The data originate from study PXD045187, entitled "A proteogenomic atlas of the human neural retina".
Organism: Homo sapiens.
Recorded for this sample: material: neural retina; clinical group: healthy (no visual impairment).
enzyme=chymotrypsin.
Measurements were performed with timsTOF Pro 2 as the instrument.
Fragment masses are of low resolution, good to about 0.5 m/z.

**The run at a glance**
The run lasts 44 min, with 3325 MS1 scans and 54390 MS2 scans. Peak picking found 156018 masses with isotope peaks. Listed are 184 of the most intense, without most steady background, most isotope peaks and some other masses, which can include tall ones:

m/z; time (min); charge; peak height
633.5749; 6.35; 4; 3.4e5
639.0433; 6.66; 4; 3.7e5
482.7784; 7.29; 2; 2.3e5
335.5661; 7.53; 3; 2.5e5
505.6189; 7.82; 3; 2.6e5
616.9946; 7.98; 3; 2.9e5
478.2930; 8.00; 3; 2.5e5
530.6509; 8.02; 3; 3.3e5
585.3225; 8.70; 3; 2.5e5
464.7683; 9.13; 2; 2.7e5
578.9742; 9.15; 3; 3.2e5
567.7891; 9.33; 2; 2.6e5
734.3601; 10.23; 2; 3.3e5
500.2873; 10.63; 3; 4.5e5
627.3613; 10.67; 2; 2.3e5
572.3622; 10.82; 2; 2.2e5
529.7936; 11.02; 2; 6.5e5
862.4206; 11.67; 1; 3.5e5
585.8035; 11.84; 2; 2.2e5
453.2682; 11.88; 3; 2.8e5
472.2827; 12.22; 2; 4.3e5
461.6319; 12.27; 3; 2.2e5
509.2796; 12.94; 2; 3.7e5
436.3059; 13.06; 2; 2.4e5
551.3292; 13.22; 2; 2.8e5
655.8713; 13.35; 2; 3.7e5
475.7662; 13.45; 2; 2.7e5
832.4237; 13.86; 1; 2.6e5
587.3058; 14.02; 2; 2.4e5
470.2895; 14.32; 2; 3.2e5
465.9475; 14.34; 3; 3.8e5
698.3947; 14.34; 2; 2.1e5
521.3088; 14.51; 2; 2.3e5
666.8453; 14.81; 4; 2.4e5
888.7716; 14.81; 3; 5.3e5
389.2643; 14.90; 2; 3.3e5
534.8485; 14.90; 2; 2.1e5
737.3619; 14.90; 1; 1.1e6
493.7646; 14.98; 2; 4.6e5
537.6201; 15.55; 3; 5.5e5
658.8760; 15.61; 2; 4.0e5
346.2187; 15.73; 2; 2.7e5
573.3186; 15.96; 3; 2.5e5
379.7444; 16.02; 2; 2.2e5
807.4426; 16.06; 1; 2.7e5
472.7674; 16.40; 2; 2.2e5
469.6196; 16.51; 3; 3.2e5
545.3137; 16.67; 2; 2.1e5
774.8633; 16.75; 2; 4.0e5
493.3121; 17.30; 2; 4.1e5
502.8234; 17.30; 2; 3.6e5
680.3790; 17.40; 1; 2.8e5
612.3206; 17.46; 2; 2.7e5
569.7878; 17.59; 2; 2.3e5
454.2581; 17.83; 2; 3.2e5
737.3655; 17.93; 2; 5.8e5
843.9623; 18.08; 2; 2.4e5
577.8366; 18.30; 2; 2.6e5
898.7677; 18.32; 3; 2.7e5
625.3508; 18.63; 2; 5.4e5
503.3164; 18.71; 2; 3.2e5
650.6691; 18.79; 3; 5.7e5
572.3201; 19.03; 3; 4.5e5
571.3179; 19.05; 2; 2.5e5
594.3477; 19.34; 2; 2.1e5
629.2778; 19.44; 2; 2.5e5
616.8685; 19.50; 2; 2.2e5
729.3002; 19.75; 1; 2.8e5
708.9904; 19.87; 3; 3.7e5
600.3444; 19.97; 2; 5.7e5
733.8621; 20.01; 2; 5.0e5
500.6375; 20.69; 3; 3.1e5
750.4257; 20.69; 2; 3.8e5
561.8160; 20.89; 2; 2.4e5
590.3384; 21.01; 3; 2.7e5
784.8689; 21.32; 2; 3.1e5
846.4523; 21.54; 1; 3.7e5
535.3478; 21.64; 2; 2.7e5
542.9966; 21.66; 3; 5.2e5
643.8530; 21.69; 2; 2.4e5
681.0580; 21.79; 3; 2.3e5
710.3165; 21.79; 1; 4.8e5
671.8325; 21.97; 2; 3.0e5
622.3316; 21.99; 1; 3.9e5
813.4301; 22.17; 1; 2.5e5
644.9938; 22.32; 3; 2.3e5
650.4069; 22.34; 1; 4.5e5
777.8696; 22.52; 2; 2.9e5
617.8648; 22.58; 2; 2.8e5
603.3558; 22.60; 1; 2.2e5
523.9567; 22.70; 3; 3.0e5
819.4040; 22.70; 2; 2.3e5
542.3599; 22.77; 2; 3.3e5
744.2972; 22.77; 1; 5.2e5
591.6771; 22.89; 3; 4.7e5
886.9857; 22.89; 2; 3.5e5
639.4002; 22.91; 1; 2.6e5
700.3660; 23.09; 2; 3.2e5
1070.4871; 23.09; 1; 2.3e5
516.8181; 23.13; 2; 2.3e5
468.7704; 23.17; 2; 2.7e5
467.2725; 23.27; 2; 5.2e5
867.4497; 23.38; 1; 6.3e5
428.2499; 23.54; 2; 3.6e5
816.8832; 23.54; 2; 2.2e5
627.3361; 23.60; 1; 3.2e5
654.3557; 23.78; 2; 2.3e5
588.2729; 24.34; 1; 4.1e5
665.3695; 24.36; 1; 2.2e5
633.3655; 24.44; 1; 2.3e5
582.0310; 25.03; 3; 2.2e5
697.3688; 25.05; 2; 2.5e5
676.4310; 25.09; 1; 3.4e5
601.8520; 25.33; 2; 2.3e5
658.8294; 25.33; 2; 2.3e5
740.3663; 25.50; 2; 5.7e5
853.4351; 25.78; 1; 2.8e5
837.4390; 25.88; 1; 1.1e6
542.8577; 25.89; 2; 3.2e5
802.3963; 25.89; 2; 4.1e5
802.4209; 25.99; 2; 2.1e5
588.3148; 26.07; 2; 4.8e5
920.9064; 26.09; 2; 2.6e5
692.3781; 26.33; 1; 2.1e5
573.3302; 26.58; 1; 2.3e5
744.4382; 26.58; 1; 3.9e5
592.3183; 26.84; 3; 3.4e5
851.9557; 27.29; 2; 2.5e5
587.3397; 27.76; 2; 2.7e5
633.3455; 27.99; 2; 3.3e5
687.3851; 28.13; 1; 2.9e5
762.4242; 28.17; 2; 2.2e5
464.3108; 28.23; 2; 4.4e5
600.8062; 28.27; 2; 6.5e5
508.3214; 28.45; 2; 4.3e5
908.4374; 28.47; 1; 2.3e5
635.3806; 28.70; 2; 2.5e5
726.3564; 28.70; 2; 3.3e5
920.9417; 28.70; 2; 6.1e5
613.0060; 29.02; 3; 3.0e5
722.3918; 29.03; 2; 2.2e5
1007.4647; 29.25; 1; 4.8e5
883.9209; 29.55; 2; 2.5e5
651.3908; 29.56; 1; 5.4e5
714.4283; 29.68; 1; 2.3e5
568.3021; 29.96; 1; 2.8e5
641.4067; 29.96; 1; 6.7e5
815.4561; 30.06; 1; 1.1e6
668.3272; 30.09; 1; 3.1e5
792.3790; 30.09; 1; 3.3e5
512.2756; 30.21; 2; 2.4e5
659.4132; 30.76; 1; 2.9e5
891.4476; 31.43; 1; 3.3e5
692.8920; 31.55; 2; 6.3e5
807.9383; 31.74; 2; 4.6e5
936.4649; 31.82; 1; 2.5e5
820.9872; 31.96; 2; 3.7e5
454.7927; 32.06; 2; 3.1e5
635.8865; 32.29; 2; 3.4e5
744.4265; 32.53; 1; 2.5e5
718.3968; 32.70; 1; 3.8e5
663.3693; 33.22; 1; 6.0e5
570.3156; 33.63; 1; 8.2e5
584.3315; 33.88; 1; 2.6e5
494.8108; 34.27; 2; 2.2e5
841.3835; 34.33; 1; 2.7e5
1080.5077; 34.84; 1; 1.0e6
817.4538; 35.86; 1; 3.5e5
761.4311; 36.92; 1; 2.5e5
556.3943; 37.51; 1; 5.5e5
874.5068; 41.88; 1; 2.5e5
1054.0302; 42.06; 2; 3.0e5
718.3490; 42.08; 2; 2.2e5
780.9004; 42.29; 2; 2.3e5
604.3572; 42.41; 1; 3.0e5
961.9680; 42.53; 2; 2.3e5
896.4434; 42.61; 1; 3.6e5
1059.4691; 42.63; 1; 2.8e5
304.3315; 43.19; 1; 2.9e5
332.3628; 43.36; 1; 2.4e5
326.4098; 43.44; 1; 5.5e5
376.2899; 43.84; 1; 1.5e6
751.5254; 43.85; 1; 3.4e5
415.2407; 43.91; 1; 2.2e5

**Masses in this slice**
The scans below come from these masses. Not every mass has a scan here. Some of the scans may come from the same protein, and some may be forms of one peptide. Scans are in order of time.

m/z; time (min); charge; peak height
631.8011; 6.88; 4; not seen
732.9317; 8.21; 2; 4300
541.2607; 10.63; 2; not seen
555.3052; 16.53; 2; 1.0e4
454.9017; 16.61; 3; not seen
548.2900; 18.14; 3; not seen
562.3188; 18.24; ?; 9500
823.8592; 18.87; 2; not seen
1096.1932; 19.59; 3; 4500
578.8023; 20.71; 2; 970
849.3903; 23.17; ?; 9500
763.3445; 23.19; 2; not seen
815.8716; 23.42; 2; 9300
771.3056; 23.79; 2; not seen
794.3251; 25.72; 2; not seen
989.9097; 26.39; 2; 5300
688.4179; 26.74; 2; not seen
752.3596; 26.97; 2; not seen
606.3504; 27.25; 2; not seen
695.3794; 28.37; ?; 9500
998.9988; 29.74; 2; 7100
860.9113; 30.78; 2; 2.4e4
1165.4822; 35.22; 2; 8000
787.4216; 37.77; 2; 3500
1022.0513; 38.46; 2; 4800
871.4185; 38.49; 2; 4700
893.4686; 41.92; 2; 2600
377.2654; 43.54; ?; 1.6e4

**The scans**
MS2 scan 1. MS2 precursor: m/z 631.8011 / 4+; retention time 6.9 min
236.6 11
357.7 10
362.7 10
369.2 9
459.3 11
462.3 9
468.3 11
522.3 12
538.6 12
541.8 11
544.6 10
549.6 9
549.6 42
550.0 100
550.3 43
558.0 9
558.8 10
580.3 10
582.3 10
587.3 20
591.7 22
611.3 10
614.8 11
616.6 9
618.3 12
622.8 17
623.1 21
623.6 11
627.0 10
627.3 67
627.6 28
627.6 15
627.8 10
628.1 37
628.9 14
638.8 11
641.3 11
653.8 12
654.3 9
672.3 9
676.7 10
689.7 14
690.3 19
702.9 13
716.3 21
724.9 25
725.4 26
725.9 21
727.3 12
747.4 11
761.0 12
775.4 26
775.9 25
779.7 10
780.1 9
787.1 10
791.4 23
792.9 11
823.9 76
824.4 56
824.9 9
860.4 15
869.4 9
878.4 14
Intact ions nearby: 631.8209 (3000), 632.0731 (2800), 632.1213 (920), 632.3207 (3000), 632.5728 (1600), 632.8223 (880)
Interpretation: GMGSKSAATSPTGSSHGTPTHQSKPQ (prob. 90%)
Source protein: Auxilin (DNAJC6, O75061)
Fragment assignments: {"550.0": "y16+++", "823.9": "y16++", "627.3": "p-H2O++++", "775.4": "y15++", "724.9": "y14++", "791.4": "b9", "587.3": "y5", "690.3": "b8", "860.4": "b10-H2O", "878.4": "b10", "459.3": "y4", "654.3": "b15++", "672.3": "b8-H2O"}

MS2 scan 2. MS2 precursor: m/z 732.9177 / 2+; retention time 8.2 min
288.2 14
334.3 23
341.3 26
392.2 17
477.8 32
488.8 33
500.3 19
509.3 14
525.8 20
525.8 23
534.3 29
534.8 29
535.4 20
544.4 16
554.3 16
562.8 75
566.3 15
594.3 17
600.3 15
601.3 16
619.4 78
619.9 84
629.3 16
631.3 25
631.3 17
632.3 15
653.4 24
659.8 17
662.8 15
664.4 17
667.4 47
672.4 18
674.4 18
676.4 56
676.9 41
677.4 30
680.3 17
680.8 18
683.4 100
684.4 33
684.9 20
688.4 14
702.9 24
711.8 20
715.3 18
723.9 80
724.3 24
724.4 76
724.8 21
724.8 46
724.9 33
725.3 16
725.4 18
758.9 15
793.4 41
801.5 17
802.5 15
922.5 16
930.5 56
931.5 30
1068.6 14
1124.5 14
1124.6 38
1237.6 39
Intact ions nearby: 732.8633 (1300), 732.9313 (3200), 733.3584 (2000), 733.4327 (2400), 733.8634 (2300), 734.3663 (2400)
Interpretation: VKLGHEEQQKRL (prob. 99%)
Source protein: Reticulocalbin-2 (RCN2, Q14257)
Fragment assignments: {"683.4": "y11++", "723.9": "p-H2O++", "619.4": "y10++", "562.8": "y9++", "930.5": "y7", "667.4": "b11++", "793.4": "b7", "1237.6": "y10", "1124.6": "y9", "931.5": "y7 isotope", "534.3": "y8++", "341.3": "b3", "535.4": "b5", "672.4": "y5", "664.4": "b6", "801.5": "y6", "544.4": "y4", "288.2": "y2"}

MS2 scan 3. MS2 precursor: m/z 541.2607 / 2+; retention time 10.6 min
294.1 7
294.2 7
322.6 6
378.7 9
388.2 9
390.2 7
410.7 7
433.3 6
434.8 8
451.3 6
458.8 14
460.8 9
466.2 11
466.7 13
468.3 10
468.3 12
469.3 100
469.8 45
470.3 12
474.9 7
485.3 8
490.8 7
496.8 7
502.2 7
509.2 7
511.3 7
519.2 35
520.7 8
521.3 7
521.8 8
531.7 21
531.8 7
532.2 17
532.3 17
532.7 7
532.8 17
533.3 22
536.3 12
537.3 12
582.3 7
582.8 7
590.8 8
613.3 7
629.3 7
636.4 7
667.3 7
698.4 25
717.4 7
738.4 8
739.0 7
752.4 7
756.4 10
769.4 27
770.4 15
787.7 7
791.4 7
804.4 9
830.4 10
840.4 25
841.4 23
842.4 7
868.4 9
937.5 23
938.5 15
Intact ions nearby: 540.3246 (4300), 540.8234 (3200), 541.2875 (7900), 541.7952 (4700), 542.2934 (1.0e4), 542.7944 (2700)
Interpretation: GSPAATETGKY (prob. 99%)
Source protein: Partner of Y14 and mago (PYM1, Q9BRP8)
Fragment assignments: {"469.3": "y9++", "769.4": "y7", "698.4": "y6", "840.4": "y8", "937.5": "y9", "532.3": "p-H2O++", "770.4": "y7 isotope", "938.5": "y9 isotope", "468.3": "y4", "485.3": "b6", "752.4": "y7-NH3", "451.3": "y4-NH3"}

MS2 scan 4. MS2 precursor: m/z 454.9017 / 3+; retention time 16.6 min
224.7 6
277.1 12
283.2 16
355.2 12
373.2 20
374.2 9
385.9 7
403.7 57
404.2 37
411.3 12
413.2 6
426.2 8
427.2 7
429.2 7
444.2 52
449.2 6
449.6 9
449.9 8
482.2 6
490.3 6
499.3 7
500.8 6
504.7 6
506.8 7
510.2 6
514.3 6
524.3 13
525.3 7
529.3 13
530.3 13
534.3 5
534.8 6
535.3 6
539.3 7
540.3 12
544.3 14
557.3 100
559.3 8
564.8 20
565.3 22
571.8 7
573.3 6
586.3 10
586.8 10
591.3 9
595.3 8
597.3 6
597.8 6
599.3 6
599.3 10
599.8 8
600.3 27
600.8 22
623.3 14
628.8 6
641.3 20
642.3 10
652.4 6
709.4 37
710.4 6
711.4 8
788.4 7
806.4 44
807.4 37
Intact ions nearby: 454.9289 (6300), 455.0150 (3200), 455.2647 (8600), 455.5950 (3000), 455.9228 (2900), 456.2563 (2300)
Interpretation: KEDALPGQKTEF (prob. 99%)
Source protein: Basigin (BSG, P35613)
Fragment assignments: {"557.3": "b5", "403.7": "y7++", "444.2": "b4", "806.4": "y7", "709.4": "y6", "373.2": "b3", "544.3": "y10-H2O++", "529.3": "a5", "524.3": "y4", "540.3": "b5-NH3", "277.1": "y2-H2O", "411.3": "b8-H2O++", "355.2": "y6++ or b3-H2O", "599.3": "b11++", "711.4": "b7", "426.2": "b4-H2O", "539.3": "b5-H2O", "788.4": "y7-H2O", "652.4": "y5", "710.4": "y6 isotope", "534.8": "b10++"}

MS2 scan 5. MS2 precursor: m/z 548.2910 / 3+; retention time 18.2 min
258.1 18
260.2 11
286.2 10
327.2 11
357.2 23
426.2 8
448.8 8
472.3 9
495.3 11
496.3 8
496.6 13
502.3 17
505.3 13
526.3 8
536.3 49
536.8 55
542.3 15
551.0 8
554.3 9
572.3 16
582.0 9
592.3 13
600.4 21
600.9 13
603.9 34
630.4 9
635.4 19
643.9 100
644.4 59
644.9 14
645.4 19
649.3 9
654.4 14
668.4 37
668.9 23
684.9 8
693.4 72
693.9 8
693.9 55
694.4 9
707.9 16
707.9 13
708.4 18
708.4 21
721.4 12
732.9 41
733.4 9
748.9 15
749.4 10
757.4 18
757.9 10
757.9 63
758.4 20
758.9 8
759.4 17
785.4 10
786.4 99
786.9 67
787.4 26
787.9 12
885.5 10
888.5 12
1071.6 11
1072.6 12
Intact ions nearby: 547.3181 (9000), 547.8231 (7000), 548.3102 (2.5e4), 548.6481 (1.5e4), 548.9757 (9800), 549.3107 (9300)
Interpretation: AGEVSQPSKEQLEKL (prob. 99%)
Source protein: Partner of Y14 and mago (PYM1, Q9BRP8)
Fragment assignments: {"643.9": "y11++", "786.4": "y14++", "693.4": "y12++", "757.9": "y13++", "536.3": "y9++", "357.2": "b4", "600.4": "y10++", "258.1": "b3", "759.4": "y6", "502.3": "y4", "572.3": "b6", "542.3": "p-H2O+++", "260.2": "y2", "1071.6": "y9", "630.4": "y5", "426.2": "b5-H2O"}

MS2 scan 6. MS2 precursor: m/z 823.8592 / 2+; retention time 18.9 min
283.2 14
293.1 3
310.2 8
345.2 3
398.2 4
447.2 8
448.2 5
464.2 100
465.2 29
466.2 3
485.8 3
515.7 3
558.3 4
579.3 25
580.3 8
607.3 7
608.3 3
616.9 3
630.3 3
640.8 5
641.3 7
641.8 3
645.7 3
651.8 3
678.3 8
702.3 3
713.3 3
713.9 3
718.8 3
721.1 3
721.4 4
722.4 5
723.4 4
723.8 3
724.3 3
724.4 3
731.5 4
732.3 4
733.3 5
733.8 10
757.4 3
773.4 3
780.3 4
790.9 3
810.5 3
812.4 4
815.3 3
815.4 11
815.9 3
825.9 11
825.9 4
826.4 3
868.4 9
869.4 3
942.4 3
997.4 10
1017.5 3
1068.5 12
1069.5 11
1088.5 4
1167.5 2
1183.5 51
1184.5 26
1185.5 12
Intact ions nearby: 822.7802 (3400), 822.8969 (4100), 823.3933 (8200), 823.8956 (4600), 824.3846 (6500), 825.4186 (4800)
Interpretation: HIENLNM[Oxidation]EADPGQY (prob. 99%)
Source protein: Basigin (BSG, P35613)
Fragment assignments: {"464.2": "y4", "1183.5": "b10", "465.2": "y4 isotope", "1184.5": "b10 isotope", "579.3": "y5", "1068.5": "b9", "997.4": "b8", "868.4": "b7", "310.2": "y2", "447.2": "y4-NH3", "580.3": "y5 isotope", "607.3": "b5", "721.4": "b6", "293.1": "y2-NH3", "608.3": "b5 isotope", "869.4": "b7 isotope"}

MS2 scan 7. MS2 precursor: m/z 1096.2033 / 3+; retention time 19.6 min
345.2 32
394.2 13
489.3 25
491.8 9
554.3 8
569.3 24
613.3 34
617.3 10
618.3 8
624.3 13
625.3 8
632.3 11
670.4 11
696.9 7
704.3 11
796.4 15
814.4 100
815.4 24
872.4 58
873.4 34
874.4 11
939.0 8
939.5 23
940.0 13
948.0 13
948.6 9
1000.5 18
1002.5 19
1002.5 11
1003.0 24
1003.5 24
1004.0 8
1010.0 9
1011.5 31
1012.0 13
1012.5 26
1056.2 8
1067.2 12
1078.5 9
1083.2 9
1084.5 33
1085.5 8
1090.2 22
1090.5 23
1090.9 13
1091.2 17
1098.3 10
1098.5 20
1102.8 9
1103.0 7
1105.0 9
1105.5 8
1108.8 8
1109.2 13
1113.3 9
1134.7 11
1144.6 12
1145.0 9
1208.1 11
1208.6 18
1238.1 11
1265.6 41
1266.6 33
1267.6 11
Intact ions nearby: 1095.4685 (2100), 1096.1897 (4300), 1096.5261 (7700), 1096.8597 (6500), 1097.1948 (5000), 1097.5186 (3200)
Interpretation: QAQLQTGSPPATTQPQGTTQPPAQPASQGSGPTA (prob. 90%)
Source protein: TSC22 domain family protein 1 (TSC22D1, Q15714)
Fragment assignments: {"814.4": "b8", "872.4": "y10", "1265.6": "y14", "873.4": "y10 isotope", "1266.6": "y14 isotope", "345.2": "y4", "1011.5": "b20++", "489.3": "y6", "815.4": "b8 isotope", "569.3": "b5", "1090.5": "p-H2O+++", "1002.5": "b20-H2O++", "1208.6": "b24++", "1000.5": "y11", "796.4": "b8-H2O", "1144.6": "b23++", "670.4": "b6", "704.3": "y8", "617.3": "y7", "1108.8": "b22++"}

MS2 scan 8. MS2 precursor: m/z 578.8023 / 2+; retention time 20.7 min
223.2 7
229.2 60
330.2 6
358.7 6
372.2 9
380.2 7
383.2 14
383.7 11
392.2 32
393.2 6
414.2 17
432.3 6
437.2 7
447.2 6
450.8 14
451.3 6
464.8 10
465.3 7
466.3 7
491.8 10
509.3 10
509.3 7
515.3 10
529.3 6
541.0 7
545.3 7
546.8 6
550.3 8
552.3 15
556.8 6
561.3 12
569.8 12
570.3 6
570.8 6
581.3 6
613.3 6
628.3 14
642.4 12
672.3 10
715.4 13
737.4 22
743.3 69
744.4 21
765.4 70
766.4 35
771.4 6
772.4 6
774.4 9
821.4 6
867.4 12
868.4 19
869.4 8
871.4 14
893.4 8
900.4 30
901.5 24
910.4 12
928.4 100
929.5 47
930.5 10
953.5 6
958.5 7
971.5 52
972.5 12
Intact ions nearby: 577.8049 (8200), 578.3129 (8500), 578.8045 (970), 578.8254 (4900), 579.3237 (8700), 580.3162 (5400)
Interpretation: GKAEELHYPL (prob. 99%)
Source protein: Reticulocalbin-2 (RCN2, Q14257)
Fragment assignments: {"928.4": "b8", "765.4": "b7", "229.2": "y2 or a3", "971.5": "y8", "929.5": "b8 isotope", "766.4": "b7 isotope", "392.2": "y3", "900.4": "y7", "737.4": "a7", "450.8": "y7++", "628.3": "b6", "383.2": "b7++", "642.4": "y5", "972.5": "y8 isotope", "569.8": "p-H2O++", "910.4": "b8-H2O", "515.3": "b5", "464.8": "b8++", "550.3": "y9++", "771.4": "y6", "393.2": "y3 isotope", "529.3": "y4", "953.5": "y8-H2O"}

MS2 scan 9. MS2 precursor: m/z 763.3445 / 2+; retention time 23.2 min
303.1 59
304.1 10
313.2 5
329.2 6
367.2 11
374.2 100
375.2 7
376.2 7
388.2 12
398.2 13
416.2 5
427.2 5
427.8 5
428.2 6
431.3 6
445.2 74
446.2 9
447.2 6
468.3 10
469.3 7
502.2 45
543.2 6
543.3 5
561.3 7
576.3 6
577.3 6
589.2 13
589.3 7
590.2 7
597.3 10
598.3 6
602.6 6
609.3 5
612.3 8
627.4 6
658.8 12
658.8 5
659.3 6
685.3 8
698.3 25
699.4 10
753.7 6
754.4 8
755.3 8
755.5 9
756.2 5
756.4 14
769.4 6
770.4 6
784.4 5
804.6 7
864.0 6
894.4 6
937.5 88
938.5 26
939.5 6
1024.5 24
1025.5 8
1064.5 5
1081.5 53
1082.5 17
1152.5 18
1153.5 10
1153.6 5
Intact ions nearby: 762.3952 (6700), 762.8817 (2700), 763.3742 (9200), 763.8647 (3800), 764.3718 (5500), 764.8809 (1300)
Against scan 3, this peptide measures about 444.17 Da heavier. The peaks in common include scan 3's y4, y6, y7 and y9.
Interpretation: [Acetyl]-MEAAGSPAATETGKY (prob. 99%)
Source protein: Partner of Y14 and mago (PYM1, Q9BRP8)
Fragment assignments: {"374.2": "b3", "937.5": "y9", "445.2": "b4", "303.1": "b2", "1081.5": "y11", "502.2": "b5", "938.5": "y9 isotope", "698.3": "y6", "1024.5": "y10", "1152.5": "y12", "1082.5": "y11 isotope", "589.2": "b6", "367.2": "y3", "597.3": "y5", "468.3": "y4", "699.4": "y6 isotope", "1153.5": "y12 isotope", "446.2": "b4 isotope", "754.4": "p-H2O++", "612.3": "y13++", "1025.5": "y10 isotope", "375.2": "b3 isotope", "561.3": "a6", "769.4": "y7", "1064.5": "y11-NH3", "427.2": "b4-H2O"}

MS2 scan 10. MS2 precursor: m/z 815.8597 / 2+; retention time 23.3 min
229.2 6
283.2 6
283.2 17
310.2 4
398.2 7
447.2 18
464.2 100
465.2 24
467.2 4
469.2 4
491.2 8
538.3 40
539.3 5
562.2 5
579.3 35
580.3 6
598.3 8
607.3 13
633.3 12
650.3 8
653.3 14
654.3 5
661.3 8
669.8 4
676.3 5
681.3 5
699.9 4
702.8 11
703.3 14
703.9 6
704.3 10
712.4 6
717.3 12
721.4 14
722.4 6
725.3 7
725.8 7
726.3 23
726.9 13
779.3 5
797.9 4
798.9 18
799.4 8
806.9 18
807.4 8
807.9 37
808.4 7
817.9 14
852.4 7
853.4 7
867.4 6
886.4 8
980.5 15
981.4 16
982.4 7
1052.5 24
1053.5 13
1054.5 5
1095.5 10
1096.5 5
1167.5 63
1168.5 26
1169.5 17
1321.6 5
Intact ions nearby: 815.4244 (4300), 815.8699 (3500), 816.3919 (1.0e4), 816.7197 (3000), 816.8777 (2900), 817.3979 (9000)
Against scan 6, this peptide measures about 16.00 Da lighter. Recurring here: scan 6's b5, b6, y2, y4 and y5. Moved by the same mass: that scan's b7 to 852.4, b8 to 981.4, b9 to 1052.5, b10 to 1167.5.
Interpretation: HIENLNMEADPGQY (prob. 99%)
Source protein: Basigin (BSG, P35613)
Fragment assignments: {"464.2": "y4", "1167.5": "b10", "579.3": "y5", "1168.5": "b10 isotope", "1052.5": "b9", "465.2": "y4 isotope", "806.9": "p-H2O++", "447.2": "y4-NH3", "981.4": "b8", "721.4": "b6", "703.3": "b6-H2O", "607.3": "b5", "1053.5": "b9 isotope", "633.3": "y6-NH3", "650.3": "y6", "491.2": "b8++", "661.3": "b12++", "852.4": "b7", "982.4": "b8 isotope", "725.3": "b13++", "722.4": "b6 isotope", "580.3": "y5 isotope", "779.3": "y7", "1321.6": "b12", "562.2": "y5-NH3", "310.2": "y2"}

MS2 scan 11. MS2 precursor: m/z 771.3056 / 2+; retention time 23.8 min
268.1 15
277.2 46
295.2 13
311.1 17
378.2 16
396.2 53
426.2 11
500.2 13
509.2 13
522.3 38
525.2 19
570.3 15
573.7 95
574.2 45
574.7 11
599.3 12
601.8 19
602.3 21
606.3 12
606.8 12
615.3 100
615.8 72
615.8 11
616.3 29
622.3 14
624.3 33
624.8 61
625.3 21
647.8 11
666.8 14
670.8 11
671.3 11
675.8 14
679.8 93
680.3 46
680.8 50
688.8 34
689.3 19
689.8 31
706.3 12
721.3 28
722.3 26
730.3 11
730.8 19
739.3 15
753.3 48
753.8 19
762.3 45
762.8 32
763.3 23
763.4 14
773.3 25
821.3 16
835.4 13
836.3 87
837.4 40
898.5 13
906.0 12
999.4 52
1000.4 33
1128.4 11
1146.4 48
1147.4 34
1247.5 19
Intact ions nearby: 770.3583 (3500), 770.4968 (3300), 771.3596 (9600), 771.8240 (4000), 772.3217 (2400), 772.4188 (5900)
Interpretation: EHPEEVDYM[Oxidation]TEF (prob. 99%)
Source protein: Reticulocalbin-2 (RCN2, Q14257)
Fragment assignments: {"573.7": "b9++", "836.3": "b7", "396.2": "y3", "999.4": "b8", "1146.4": "b9", "762.3": "p-H2O++", "837.4": "b7 isotope", "688.8": "b11++", "1147.4": "b9 isotope", "624.3": "b10++", "1000.4": "b8 isotope", "721.3": "b6", "1247.5": "b10", "525.2": "y4-H2O", "821.3": "y6", "378.2": "y3-H2O", "622.3": "b5", "295.2": "y2", "500.2": "b8++", "706.3": "y5", "1128.4": "b9-H2O"}

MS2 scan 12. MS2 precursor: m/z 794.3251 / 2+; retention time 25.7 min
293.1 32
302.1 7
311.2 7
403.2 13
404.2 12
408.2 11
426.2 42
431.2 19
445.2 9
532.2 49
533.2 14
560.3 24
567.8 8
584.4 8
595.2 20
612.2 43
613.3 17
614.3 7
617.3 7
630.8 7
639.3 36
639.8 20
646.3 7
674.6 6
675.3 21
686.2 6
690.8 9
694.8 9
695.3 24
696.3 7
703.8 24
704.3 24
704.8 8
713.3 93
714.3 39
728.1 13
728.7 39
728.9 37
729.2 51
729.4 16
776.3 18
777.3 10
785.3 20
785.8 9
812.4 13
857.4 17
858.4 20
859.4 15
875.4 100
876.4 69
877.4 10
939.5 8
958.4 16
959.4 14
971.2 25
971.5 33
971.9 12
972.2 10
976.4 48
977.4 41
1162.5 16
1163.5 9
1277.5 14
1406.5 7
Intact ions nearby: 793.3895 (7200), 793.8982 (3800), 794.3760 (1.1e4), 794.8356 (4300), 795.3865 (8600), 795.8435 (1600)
Interpretation: DKNSDDTVTWDEY (prob. 99%)
Source protein: Reticulocalbin-2 (RCN2, Q14257)
Fragment assignments: {"875.4": "b8", "713.3": "y5", "876.4": "b8 isotope", "532.2": "a5", "976.4": "b9", "612.2": "y4", "426.2": "y3", "714.3": "y5 isotope", "639.3": "b11++", "293.1": "y2-H2O", "560.3": "b5", "695.3": "y5-H2O", "703.8": "b12++", "675.3": "b6", "785.3": "p-H2O++", "595.2": "y4-NH3", "858.4": "b8-NH3", "776.3": "b7", "613.3": "y4 isotope", "857.4": "b8-H2O", "958.4": "b9-H2O", "1162.5": "b10", "1277.5": "b11", "812.4": "y6", "408.2": "y3-H2O", "777.3": "b7 isotope", "1163.5": "b10 isotope", "445.2": "b4", "311.2": "y2", "1406.5": "b12"}

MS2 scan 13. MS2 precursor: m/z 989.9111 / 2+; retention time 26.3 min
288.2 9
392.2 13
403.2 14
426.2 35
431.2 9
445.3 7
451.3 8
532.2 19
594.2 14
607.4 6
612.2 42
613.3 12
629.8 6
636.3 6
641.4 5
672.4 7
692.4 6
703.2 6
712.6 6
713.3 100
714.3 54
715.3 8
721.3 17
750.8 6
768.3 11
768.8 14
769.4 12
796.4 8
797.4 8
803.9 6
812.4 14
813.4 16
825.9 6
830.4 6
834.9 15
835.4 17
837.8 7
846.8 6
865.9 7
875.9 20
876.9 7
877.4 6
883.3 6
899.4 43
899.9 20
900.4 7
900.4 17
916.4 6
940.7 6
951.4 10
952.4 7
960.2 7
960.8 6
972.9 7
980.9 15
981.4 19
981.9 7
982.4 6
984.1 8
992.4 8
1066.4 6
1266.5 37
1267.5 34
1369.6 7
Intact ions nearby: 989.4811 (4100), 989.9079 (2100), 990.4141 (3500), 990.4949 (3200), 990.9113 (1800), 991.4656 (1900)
Relative to scan 12, the neutral mass is about 391.17 Da heavier. Shared peaks include scan 12's y3, y4, y5 and y6. Moved by the same mass, divided by the ion's charge: that scan's b5 to 951.4 (b8 here), b6 to 1066.4 (b9 here), b8 to 1266.5 (b11 here), b11++ to 834.9 (b14++ here), b12++ to 899.4 (b15++ here).
Interpretation: VEYDKNSDDTVTWDEY (prob. 99%)
Source protein: Reticulocalbin-2 (RCN2, Q14257)
Fragment assignments: {"713.3": "y5", "714.3": "y5 isotope", "899.4": "b15++", "612.2": "y4", "1266.5": "b11", "426.2": "y3", "1267.5": "b11 isotope", "875.9": "y14++", "721.3": "a6", "834.9": "b14++", "980.9": "p-H2O++", "594.2": "y4-H2O", "812.4": "y6", "392.2": "b3", "613.3": "y4 isotope", "951.4": "b8", "952.4": "b8 isotope", "607.4": "a5", "1066.4": "b9"}

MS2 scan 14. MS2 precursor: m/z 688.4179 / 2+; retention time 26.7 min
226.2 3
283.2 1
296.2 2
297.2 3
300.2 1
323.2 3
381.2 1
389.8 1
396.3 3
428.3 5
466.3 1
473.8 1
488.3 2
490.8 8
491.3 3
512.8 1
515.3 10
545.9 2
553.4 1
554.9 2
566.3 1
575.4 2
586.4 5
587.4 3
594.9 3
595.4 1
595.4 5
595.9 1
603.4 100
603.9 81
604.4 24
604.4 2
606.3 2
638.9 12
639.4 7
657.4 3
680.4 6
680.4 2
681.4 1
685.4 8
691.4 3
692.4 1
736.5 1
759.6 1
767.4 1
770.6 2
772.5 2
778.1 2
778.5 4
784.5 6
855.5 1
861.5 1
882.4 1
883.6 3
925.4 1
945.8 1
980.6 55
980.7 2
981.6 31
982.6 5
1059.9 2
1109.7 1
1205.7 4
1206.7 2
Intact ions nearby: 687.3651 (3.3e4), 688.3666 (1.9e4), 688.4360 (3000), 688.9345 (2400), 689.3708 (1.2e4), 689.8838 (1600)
Interpretation: VAPQPVVVASPAKL (prob. 99%)
Source protein: Host cell factor 1 (HCFC1, P51610)
Fragment assignments: {"603.4": "y12++", "980.6": "y10", "638.9": "y13++", "515.3": "y5", "685.4": "y7", "490.8": "y10++", "784.5": "y8", "428.3": "y4", "586.4": "y6", "1205.7": "y12", "883.6": "y9", "396.3": "b4", "691.4": "b7", "545.9": "y11-H2O++", "554.9": "y11++", "1206.7": "y12 isotope", "692.4": "b7 isotope"}

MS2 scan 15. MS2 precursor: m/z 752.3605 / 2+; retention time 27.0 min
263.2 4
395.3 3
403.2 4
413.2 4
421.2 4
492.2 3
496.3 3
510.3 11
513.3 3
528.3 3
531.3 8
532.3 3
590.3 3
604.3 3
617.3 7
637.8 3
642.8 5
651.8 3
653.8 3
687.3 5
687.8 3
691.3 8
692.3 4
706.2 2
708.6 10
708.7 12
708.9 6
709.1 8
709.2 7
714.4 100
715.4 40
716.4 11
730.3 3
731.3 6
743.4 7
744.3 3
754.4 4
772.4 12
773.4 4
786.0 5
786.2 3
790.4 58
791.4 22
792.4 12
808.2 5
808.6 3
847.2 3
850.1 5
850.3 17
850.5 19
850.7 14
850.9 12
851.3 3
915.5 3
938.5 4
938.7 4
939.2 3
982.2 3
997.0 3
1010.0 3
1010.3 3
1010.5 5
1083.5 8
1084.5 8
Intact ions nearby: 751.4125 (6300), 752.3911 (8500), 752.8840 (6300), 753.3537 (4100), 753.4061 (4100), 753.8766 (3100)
Interpretation: VC[Carbamidomethyl]KSESVPPVTDW (prob. 90%)
Source protein: Basigin (BSG, P35613)
Fragment assignments: {"714.4": "y6", "790.4": "b7", "715.4": "y6 isotope", "791.4": "b7 isotope", "772.4": "b7-H2O", "691.3": "b6", "1083.5": "b10", "617.3": "y5", "743.4": "p-H2O++", "421.2": "y3", "692.3": "b6 isotope", "403.2": "y3-H2O", "604.3": "b5"}

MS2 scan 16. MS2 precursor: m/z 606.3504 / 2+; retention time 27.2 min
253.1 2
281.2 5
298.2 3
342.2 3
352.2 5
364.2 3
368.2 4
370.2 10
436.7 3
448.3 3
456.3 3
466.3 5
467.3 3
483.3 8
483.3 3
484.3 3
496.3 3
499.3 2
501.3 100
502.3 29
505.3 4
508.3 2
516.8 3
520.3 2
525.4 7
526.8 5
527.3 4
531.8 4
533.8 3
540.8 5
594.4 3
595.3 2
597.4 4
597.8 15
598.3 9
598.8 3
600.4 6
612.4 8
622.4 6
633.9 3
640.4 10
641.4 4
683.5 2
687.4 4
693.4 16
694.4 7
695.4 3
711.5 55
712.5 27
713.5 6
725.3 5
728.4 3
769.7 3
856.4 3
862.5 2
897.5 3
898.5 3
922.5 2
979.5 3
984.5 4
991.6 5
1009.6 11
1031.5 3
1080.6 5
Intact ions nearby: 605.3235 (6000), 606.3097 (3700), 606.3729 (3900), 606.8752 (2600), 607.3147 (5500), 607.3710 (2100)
Interpretation: VKSPISVPGGSAL (prob. 99%)
Source protein: Host cell factor 1 (HCFC1, P51610)
Fragment assignments: {"501.3": "y6", "711.5": "b7", "502.3": "y6 isotope", "712.5": "b7 isotope", "693.4": "b7-H2O", "1009.6": "b11", "598.3": "p-NH3++", "483.3": "y6-H2O", "612.4": "b6", "525.4": "b5", "600.4": "y7", "1080.6": "b12", "991.6": "b11-H2O", "687.4": "y8", "984.5": "y11", "594.4": "b6-H2O", "298.2": "b3-NH3", "897.5": "y10", "508.3": "b5-NH3", "922.5": "b10", "683.5": "a7"}

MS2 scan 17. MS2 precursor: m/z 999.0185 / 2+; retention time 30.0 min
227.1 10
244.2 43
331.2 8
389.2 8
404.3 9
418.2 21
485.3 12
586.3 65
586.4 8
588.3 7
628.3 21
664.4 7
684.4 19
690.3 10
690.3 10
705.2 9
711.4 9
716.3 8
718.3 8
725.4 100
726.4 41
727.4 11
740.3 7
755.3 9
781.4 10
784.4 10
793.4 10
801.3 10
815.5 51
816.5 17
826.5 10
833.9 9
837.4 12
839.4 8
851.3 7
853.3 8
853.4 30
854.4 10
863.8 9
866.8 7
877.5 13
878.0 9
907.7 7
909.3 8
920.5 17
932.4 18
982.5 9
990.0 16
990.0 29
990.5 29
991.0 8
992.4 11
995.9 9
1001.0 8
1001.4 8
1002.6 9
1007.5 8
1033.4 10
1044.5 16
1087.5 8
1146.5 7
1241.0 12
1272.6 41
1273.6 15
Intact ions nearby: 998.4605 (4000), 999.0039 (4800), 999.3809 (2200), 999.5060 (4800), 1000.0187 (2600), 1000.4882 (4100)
Interpretation: ASKPTTPTGLGGGFPPLSSPQ (prob. 90%)
Source protein: Auxilin (DNAJC6, O75061)
Fragment assignments: {"725.4": "y7", "586.3": "b6", "244.2": "y2", "726.4": "y7 isotope", "1272.6": "b14", "990.0": "p-H2O++", "628.3": "y6", "418.2": "y4", "1273.6": "b14 isotope", "877.5": "b19++", "485.3": "b5", "227.1": "y2-NH3", "784.4": "b8", "833.9": "b18++", "331.2": "y3"}

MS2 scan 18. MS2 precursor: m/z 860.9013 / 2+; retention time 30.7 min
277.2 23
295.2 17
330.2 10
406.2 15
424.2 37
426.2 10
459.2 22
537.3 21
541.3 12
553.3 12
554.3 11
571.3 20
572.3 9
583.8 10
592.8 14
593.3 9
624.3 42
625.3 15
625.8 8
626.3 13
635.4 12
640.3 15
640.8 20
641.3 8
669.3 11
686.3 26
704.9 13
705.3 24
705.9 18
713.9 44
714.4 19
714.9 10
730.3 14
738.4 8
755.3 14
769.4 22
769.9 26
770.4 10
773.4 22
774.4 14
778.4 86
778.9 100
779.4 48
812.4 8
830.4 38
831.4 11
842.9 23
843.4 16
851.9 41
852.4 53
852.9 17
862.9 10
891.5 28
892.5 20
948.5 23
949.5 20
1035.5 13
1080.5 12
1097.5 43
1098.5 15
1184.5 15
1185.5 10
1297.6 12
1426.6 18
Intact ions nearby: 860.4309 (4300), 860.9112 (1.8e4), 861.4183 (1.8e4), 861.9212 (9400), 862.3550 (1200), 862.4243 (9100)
Interpretation: EKANQDSGPGLSLEEF (prob. 99%)
Source protein: Reticulocalbin-2 (RCN2, Q14257)
Fragment assignments: {"778.4": "b15++", "713.9": "b14++", "1097.5": "b11", "624.3": "y5", "851.9": "p-H2O++", "830.4": "b8", "424.2": "y3", "891.5": "y8", "686.3": "b6", "277.2": "y2-H2O", "948.5": "y9", "773.4": "b7", "537.3": "y4", "571.3": "b5", "892.5": "y8 isotope", "1426.6": "b14", "295.2": "y2", "406.2": "y3-H2O", "625.3": "y5 isotope", "1098.5": "b11 isotope", "1184.5": "b12", "755.3": "b7-H2O", "592.8": "b12++", "774.4": "b7 isotope", "1035.5": "y10", "553.3": "b5-H2O", "1080.5": "b11-NH3", "1297.6": "b13", "831.4": "b8 isotope", "669.3": "b6-NH3", "426.2": "b4-NH3", "1185.5": "b12 isotope", "572.3": "b5 isotope", "812.4": "b8-H2O"}

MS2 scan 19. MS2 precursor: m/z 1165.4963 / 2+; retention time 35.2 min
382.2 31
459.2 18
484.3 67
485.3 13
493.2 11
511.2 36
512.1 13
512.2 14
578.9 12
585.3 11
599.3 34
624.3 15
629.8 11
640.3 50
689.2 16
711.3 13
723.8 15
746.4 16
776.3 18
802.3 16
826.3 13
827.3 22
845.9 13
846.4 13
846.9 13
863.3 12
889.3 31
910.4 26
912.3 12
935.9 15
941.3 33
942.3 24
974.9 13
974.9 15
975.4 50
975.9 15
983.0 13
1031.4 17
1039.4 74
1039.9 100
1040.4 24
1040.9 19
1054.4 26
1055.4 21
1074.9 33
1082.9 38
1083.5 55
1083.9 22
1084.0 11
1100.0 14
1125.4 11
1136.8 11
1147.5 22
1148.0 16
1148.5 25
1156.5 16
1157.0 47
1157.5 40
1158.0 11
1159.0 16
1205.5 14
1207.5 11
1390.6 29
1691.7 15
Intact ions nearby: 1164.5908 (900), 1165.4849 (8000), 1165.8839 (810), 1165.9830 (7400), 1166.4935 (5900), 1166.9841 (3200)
Interpretation: DRVIDFDENTALDDAEEESF (prob. 99%)
Source protein: Reticulocalbin-2 (RCN2, Q14257)
Fragment assignments: {"1039.9": "b18++", "484.3": "b4", "1083.5": "b19++", "640.3": "y5", "975.4": "b17++", "1157.0": "p-H2O++", "1157.5": "p-NH3++", "511.2": "y4", "599.3": "b5", "941.3": "y8", "382.2": "y3", "1054.4": "y9", "910.4": "b16++", "942.3": "y8 isotope", "1055.4": "y9 isotope", "746.4": "b6", "1205.5": "b10", "512.1": "y4 isotope", "485.3": "b4 isotope", "711.3": "y6", "826.3": "y7", "845.9": "b15++", "1125.4": "y10", "493.2": "y4-H2O"}

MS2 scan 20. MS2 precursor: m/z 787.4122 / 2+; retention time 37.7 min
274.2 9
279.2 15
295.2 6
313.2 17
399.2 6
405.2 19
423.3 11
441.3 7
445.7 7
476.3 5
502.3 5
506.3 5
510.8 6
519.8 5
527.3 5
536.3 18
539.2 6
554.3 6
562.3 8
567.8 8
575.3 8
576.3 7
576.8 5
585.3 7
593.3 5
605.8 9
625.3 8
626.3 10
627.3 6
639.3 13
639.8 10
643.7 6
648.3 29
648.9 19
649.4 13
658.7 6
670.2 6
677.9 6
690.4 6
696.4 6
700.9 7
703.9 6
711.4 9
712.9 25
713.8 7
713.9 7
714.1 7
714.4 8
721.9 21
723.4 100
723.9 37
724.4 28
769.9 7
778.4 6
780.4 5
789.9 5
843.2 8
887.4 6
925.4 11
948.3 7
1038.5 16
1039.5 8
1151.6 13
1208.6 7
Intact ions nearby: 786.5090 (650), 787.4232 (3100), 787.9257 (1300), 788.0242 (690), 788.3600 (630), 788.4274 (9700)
Interpretation: GAPSKPSGQDLLGSFL (prob. 99%)
Source protein: Auxilin (DNAJC6, O75061)
Fragment assignments: {"723.4": "y14++", "648.3": "b14++", "721.9": "b15++", "405.2": "y4-H2O", "536.3": "y5", "313.2": "b4", "1038.5": "b11", "279.2": "y2", "1151.6": "b12", "925.4": "b10", "423.3": "y4 or b5-H2O", "625.3": "b7", "714.4": "y14-H2O++", "1039.5": "b11 isotope", "1208.6": "b13", "441.3": "b5", "295.2": "b4-H2O", "778.4": "p-H2O++"}

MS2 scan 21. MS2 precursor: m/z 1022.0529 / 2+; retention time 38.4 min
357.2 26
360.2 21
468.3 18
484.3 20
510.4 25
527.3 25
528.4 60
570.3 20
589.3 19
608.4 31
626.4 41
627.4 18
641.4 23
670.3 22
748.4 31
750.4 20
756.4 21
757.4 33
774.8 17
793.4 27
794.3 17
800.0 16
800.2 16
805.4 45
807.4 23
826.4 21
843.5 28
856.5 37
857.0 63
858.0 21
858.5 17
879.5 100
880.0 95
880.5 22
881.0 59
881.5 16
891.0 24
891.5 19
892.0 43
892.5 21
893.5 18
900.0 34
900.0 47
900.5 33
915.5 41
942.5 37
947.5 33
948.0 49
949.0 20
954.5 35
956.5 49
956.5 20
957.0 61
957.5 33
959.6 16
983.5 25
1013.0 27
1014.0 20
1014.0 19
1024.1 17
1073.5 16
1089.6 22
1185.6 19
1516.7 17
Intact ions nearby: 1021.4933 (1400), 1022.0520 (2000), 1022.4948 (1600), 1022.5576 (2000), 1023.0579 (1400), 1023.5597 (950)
Interpretation: ITAPSGVEAQPVHDLPVSIL (prob. 99%)
Source protein: Host cell factor 1 (HCFC1, P51610)
Fragment assignments: {"879.5": "y17++", "528.4": "y5", "956.5": "b19++ or y19-H2O++", "900.0": "b18++", "626.4": "b7", "856.5": "b17++", "954.5": "b10", "608.4": "b7-H2O", "1013.0": "p-H2O++", "527.3": "b6", "641.4": "y6", "1089.6": "y10", "756.4": "y7", "826.4": "b9", "627.4": "b7 isotope", "1516.7": "y14"}

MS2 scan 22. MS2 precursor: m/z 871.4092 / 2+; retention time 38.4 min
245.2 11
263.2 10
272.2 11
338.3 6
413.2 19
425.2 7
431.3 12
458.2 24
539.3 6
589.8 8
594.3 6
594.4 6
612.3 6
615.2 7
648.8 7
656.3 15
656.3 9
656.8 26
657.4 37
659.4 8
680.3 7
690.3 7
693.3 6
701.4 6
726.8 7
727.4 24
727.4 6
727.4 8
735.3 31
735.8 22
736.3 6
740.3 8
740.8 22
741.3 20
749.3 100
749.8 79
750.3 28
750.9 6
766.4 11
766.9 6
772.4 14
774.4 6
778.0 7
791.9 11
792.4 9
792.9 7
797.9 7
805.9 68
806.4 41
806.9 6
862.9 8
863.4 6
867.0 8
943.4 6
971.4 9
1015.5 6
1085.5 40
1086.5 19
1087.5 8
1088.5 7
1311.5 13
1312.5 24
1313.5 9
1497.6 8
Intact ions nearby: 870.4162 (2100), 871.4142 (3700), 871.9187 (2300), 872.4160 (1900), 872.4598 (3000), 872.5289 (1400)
Interpretation: RWDPTANEDPEWIL (prob. 99%)
Source protein: Reticulocalbin-2 (RCN2, Q14257)
Fragment assignments: {"749.3": "b12++", "805.9": "b13++", "1085.5": "b9", "657.4": "y5", "727.4": "b6", "458.2": "b3", "413.2": "y3-H2O", "656.3": "b5", "772.4": "y6", "1311.5": "b11", "431.3": "y3", "245.2": "y2", "1497.6": "b12", "1015.5": "y8"}

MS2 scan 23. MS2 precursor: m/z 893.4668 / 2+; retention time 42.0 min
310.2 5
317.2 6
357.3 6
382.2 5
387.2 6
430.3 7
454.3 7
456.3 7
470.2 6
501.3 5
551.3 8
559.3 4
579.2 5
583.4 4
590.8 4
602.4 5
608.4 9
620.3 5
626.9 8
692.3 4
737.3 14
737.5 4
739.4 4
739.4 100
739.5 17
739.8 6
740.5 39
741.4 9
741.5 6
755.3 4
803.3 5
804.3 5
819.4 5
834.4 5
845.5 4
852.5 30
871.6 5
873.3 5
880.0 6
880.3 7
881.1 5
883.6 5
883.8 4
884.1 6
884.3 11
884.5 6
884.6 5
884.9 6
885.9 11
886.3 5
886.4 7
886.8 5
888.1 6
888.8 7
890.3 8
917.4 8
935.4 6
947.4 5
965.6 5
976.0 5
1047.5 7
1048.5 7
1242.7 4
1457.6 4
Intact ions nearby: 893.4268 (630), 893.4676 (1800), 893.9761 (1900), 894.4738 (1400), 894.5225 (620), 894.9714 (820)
Interpretation: LSDNDFEILPPDIGKL (prob. 90%)
Source protein: Ras suppressor protein 1 (RSU1, Q15404)
Fragment assignments: {"739.4": "y7", "852.5": "y8", "884.3": "p-H2O++", "917.4": "b8-NH3", "430.3": "y4", "1047.5": "b9", "317.2": "y3", "803.3": "b7-H2O", "965.6": "y9", "692.3": "b6"}

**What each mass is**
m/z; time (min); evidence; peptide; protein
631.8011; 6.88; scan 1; GMGSKSAATSPTGSSHGTPTHQSKPQ; DNAJC6
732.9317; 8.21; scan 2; VKLGHEEQQKRL; RCN2
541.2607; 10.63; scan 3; GSPAATETGKY; PYM1
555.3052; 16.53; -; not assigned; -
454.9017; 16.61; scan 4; KEDALPGQKTEF; BSG
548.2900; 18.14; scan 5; AGEVSQPSKEQLEKL; PYM1
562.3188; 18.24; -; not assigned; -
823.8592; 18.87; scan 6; HIENLNM[Oxidation]EADPGQY; BSG
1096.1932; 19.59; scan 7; QAQLQTGSPPATTQPQGTTQPPAQPASQGSGPTA; TSC22D1
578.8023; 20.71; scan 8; GKAEELHYPL; RCN2
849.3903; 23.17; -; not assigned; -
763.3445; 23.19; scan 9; [Acetyl]-MEAAGSPAATETGKY; PYM1
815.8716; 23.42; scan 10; HIENLNMEADPGQY; BSG
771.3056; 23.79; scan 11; EHPEEVDYM[Oxidation]TEF; RCN2
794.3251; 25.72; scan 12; DKNSDDTVTWDEY; RCN2
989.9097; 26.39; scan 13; VEYDKNSDDTVTWDEY; RCN2
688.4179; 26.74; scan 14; VAPQPVVVASPAKL; HCFC1
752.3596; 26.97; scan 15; VC[Carbamidomethyl]KSESVPPVTDW; BSG
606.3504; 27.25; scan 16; VKSPISVPGGSAL; HCFC1
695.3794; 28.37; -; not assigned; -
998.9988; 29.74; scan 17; ASKPTTPTGLGGGFPPLSSPQ; DNAJC6
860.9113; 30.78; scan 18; EKANQDSGPGLSLEEF; RCN2
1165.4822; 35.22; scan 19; DRVIDFDENTALDDAEEESF; RCN2
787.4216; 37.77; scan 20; GAPSKPSGQDLLGSFL; DNAJC6
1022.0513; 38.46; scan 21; ITAPSGVEAQPVHDLPVSIL; HCFC1
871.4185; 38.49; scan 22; RWDPTANEDPEWIL; RCN2
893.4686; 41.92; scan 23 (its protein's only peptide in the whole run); LSDNDFEILPPDIGKL; RSU1 (rests on one peptide)
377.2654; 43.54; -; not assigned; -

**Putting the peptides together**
- Scans 1, 17 and 20: 3 peptides of Auxilin (DNAJC6, O75061). These scans cover residues 585-600, 649-674 and 691-711 of its 913 residues.
- Scans 2, 8, 11, 12, 13, 18, 19 and 22: 8 peptides of Reticulocalbin-2 (RCN2, Q14257). These scans cover residues 23-32, 55-66, 107-122, 128-147, 159-174, 178-189 and 216-229 of its 317 residues.
- Scans 3, 5 and 9: 3 peptides of Partner of Y14 and mago (PYM1, Q9BRP8). These scans cover residues 1-15 and 173-187 of its 204 residues.
- Scans 4, 6, 10 and 15: 3 peptides of Basigin (BSG, P35613). These scans cover residues 179-190, 241-253 and 286-299 of its 385 residues.
- Scans 14, 16 and 21: 3 peptides of Host cell factor 1 (HCFC1, P51610). These scans cover residues 664-676, 963-982 and 1762-1775 of its 2035 residues.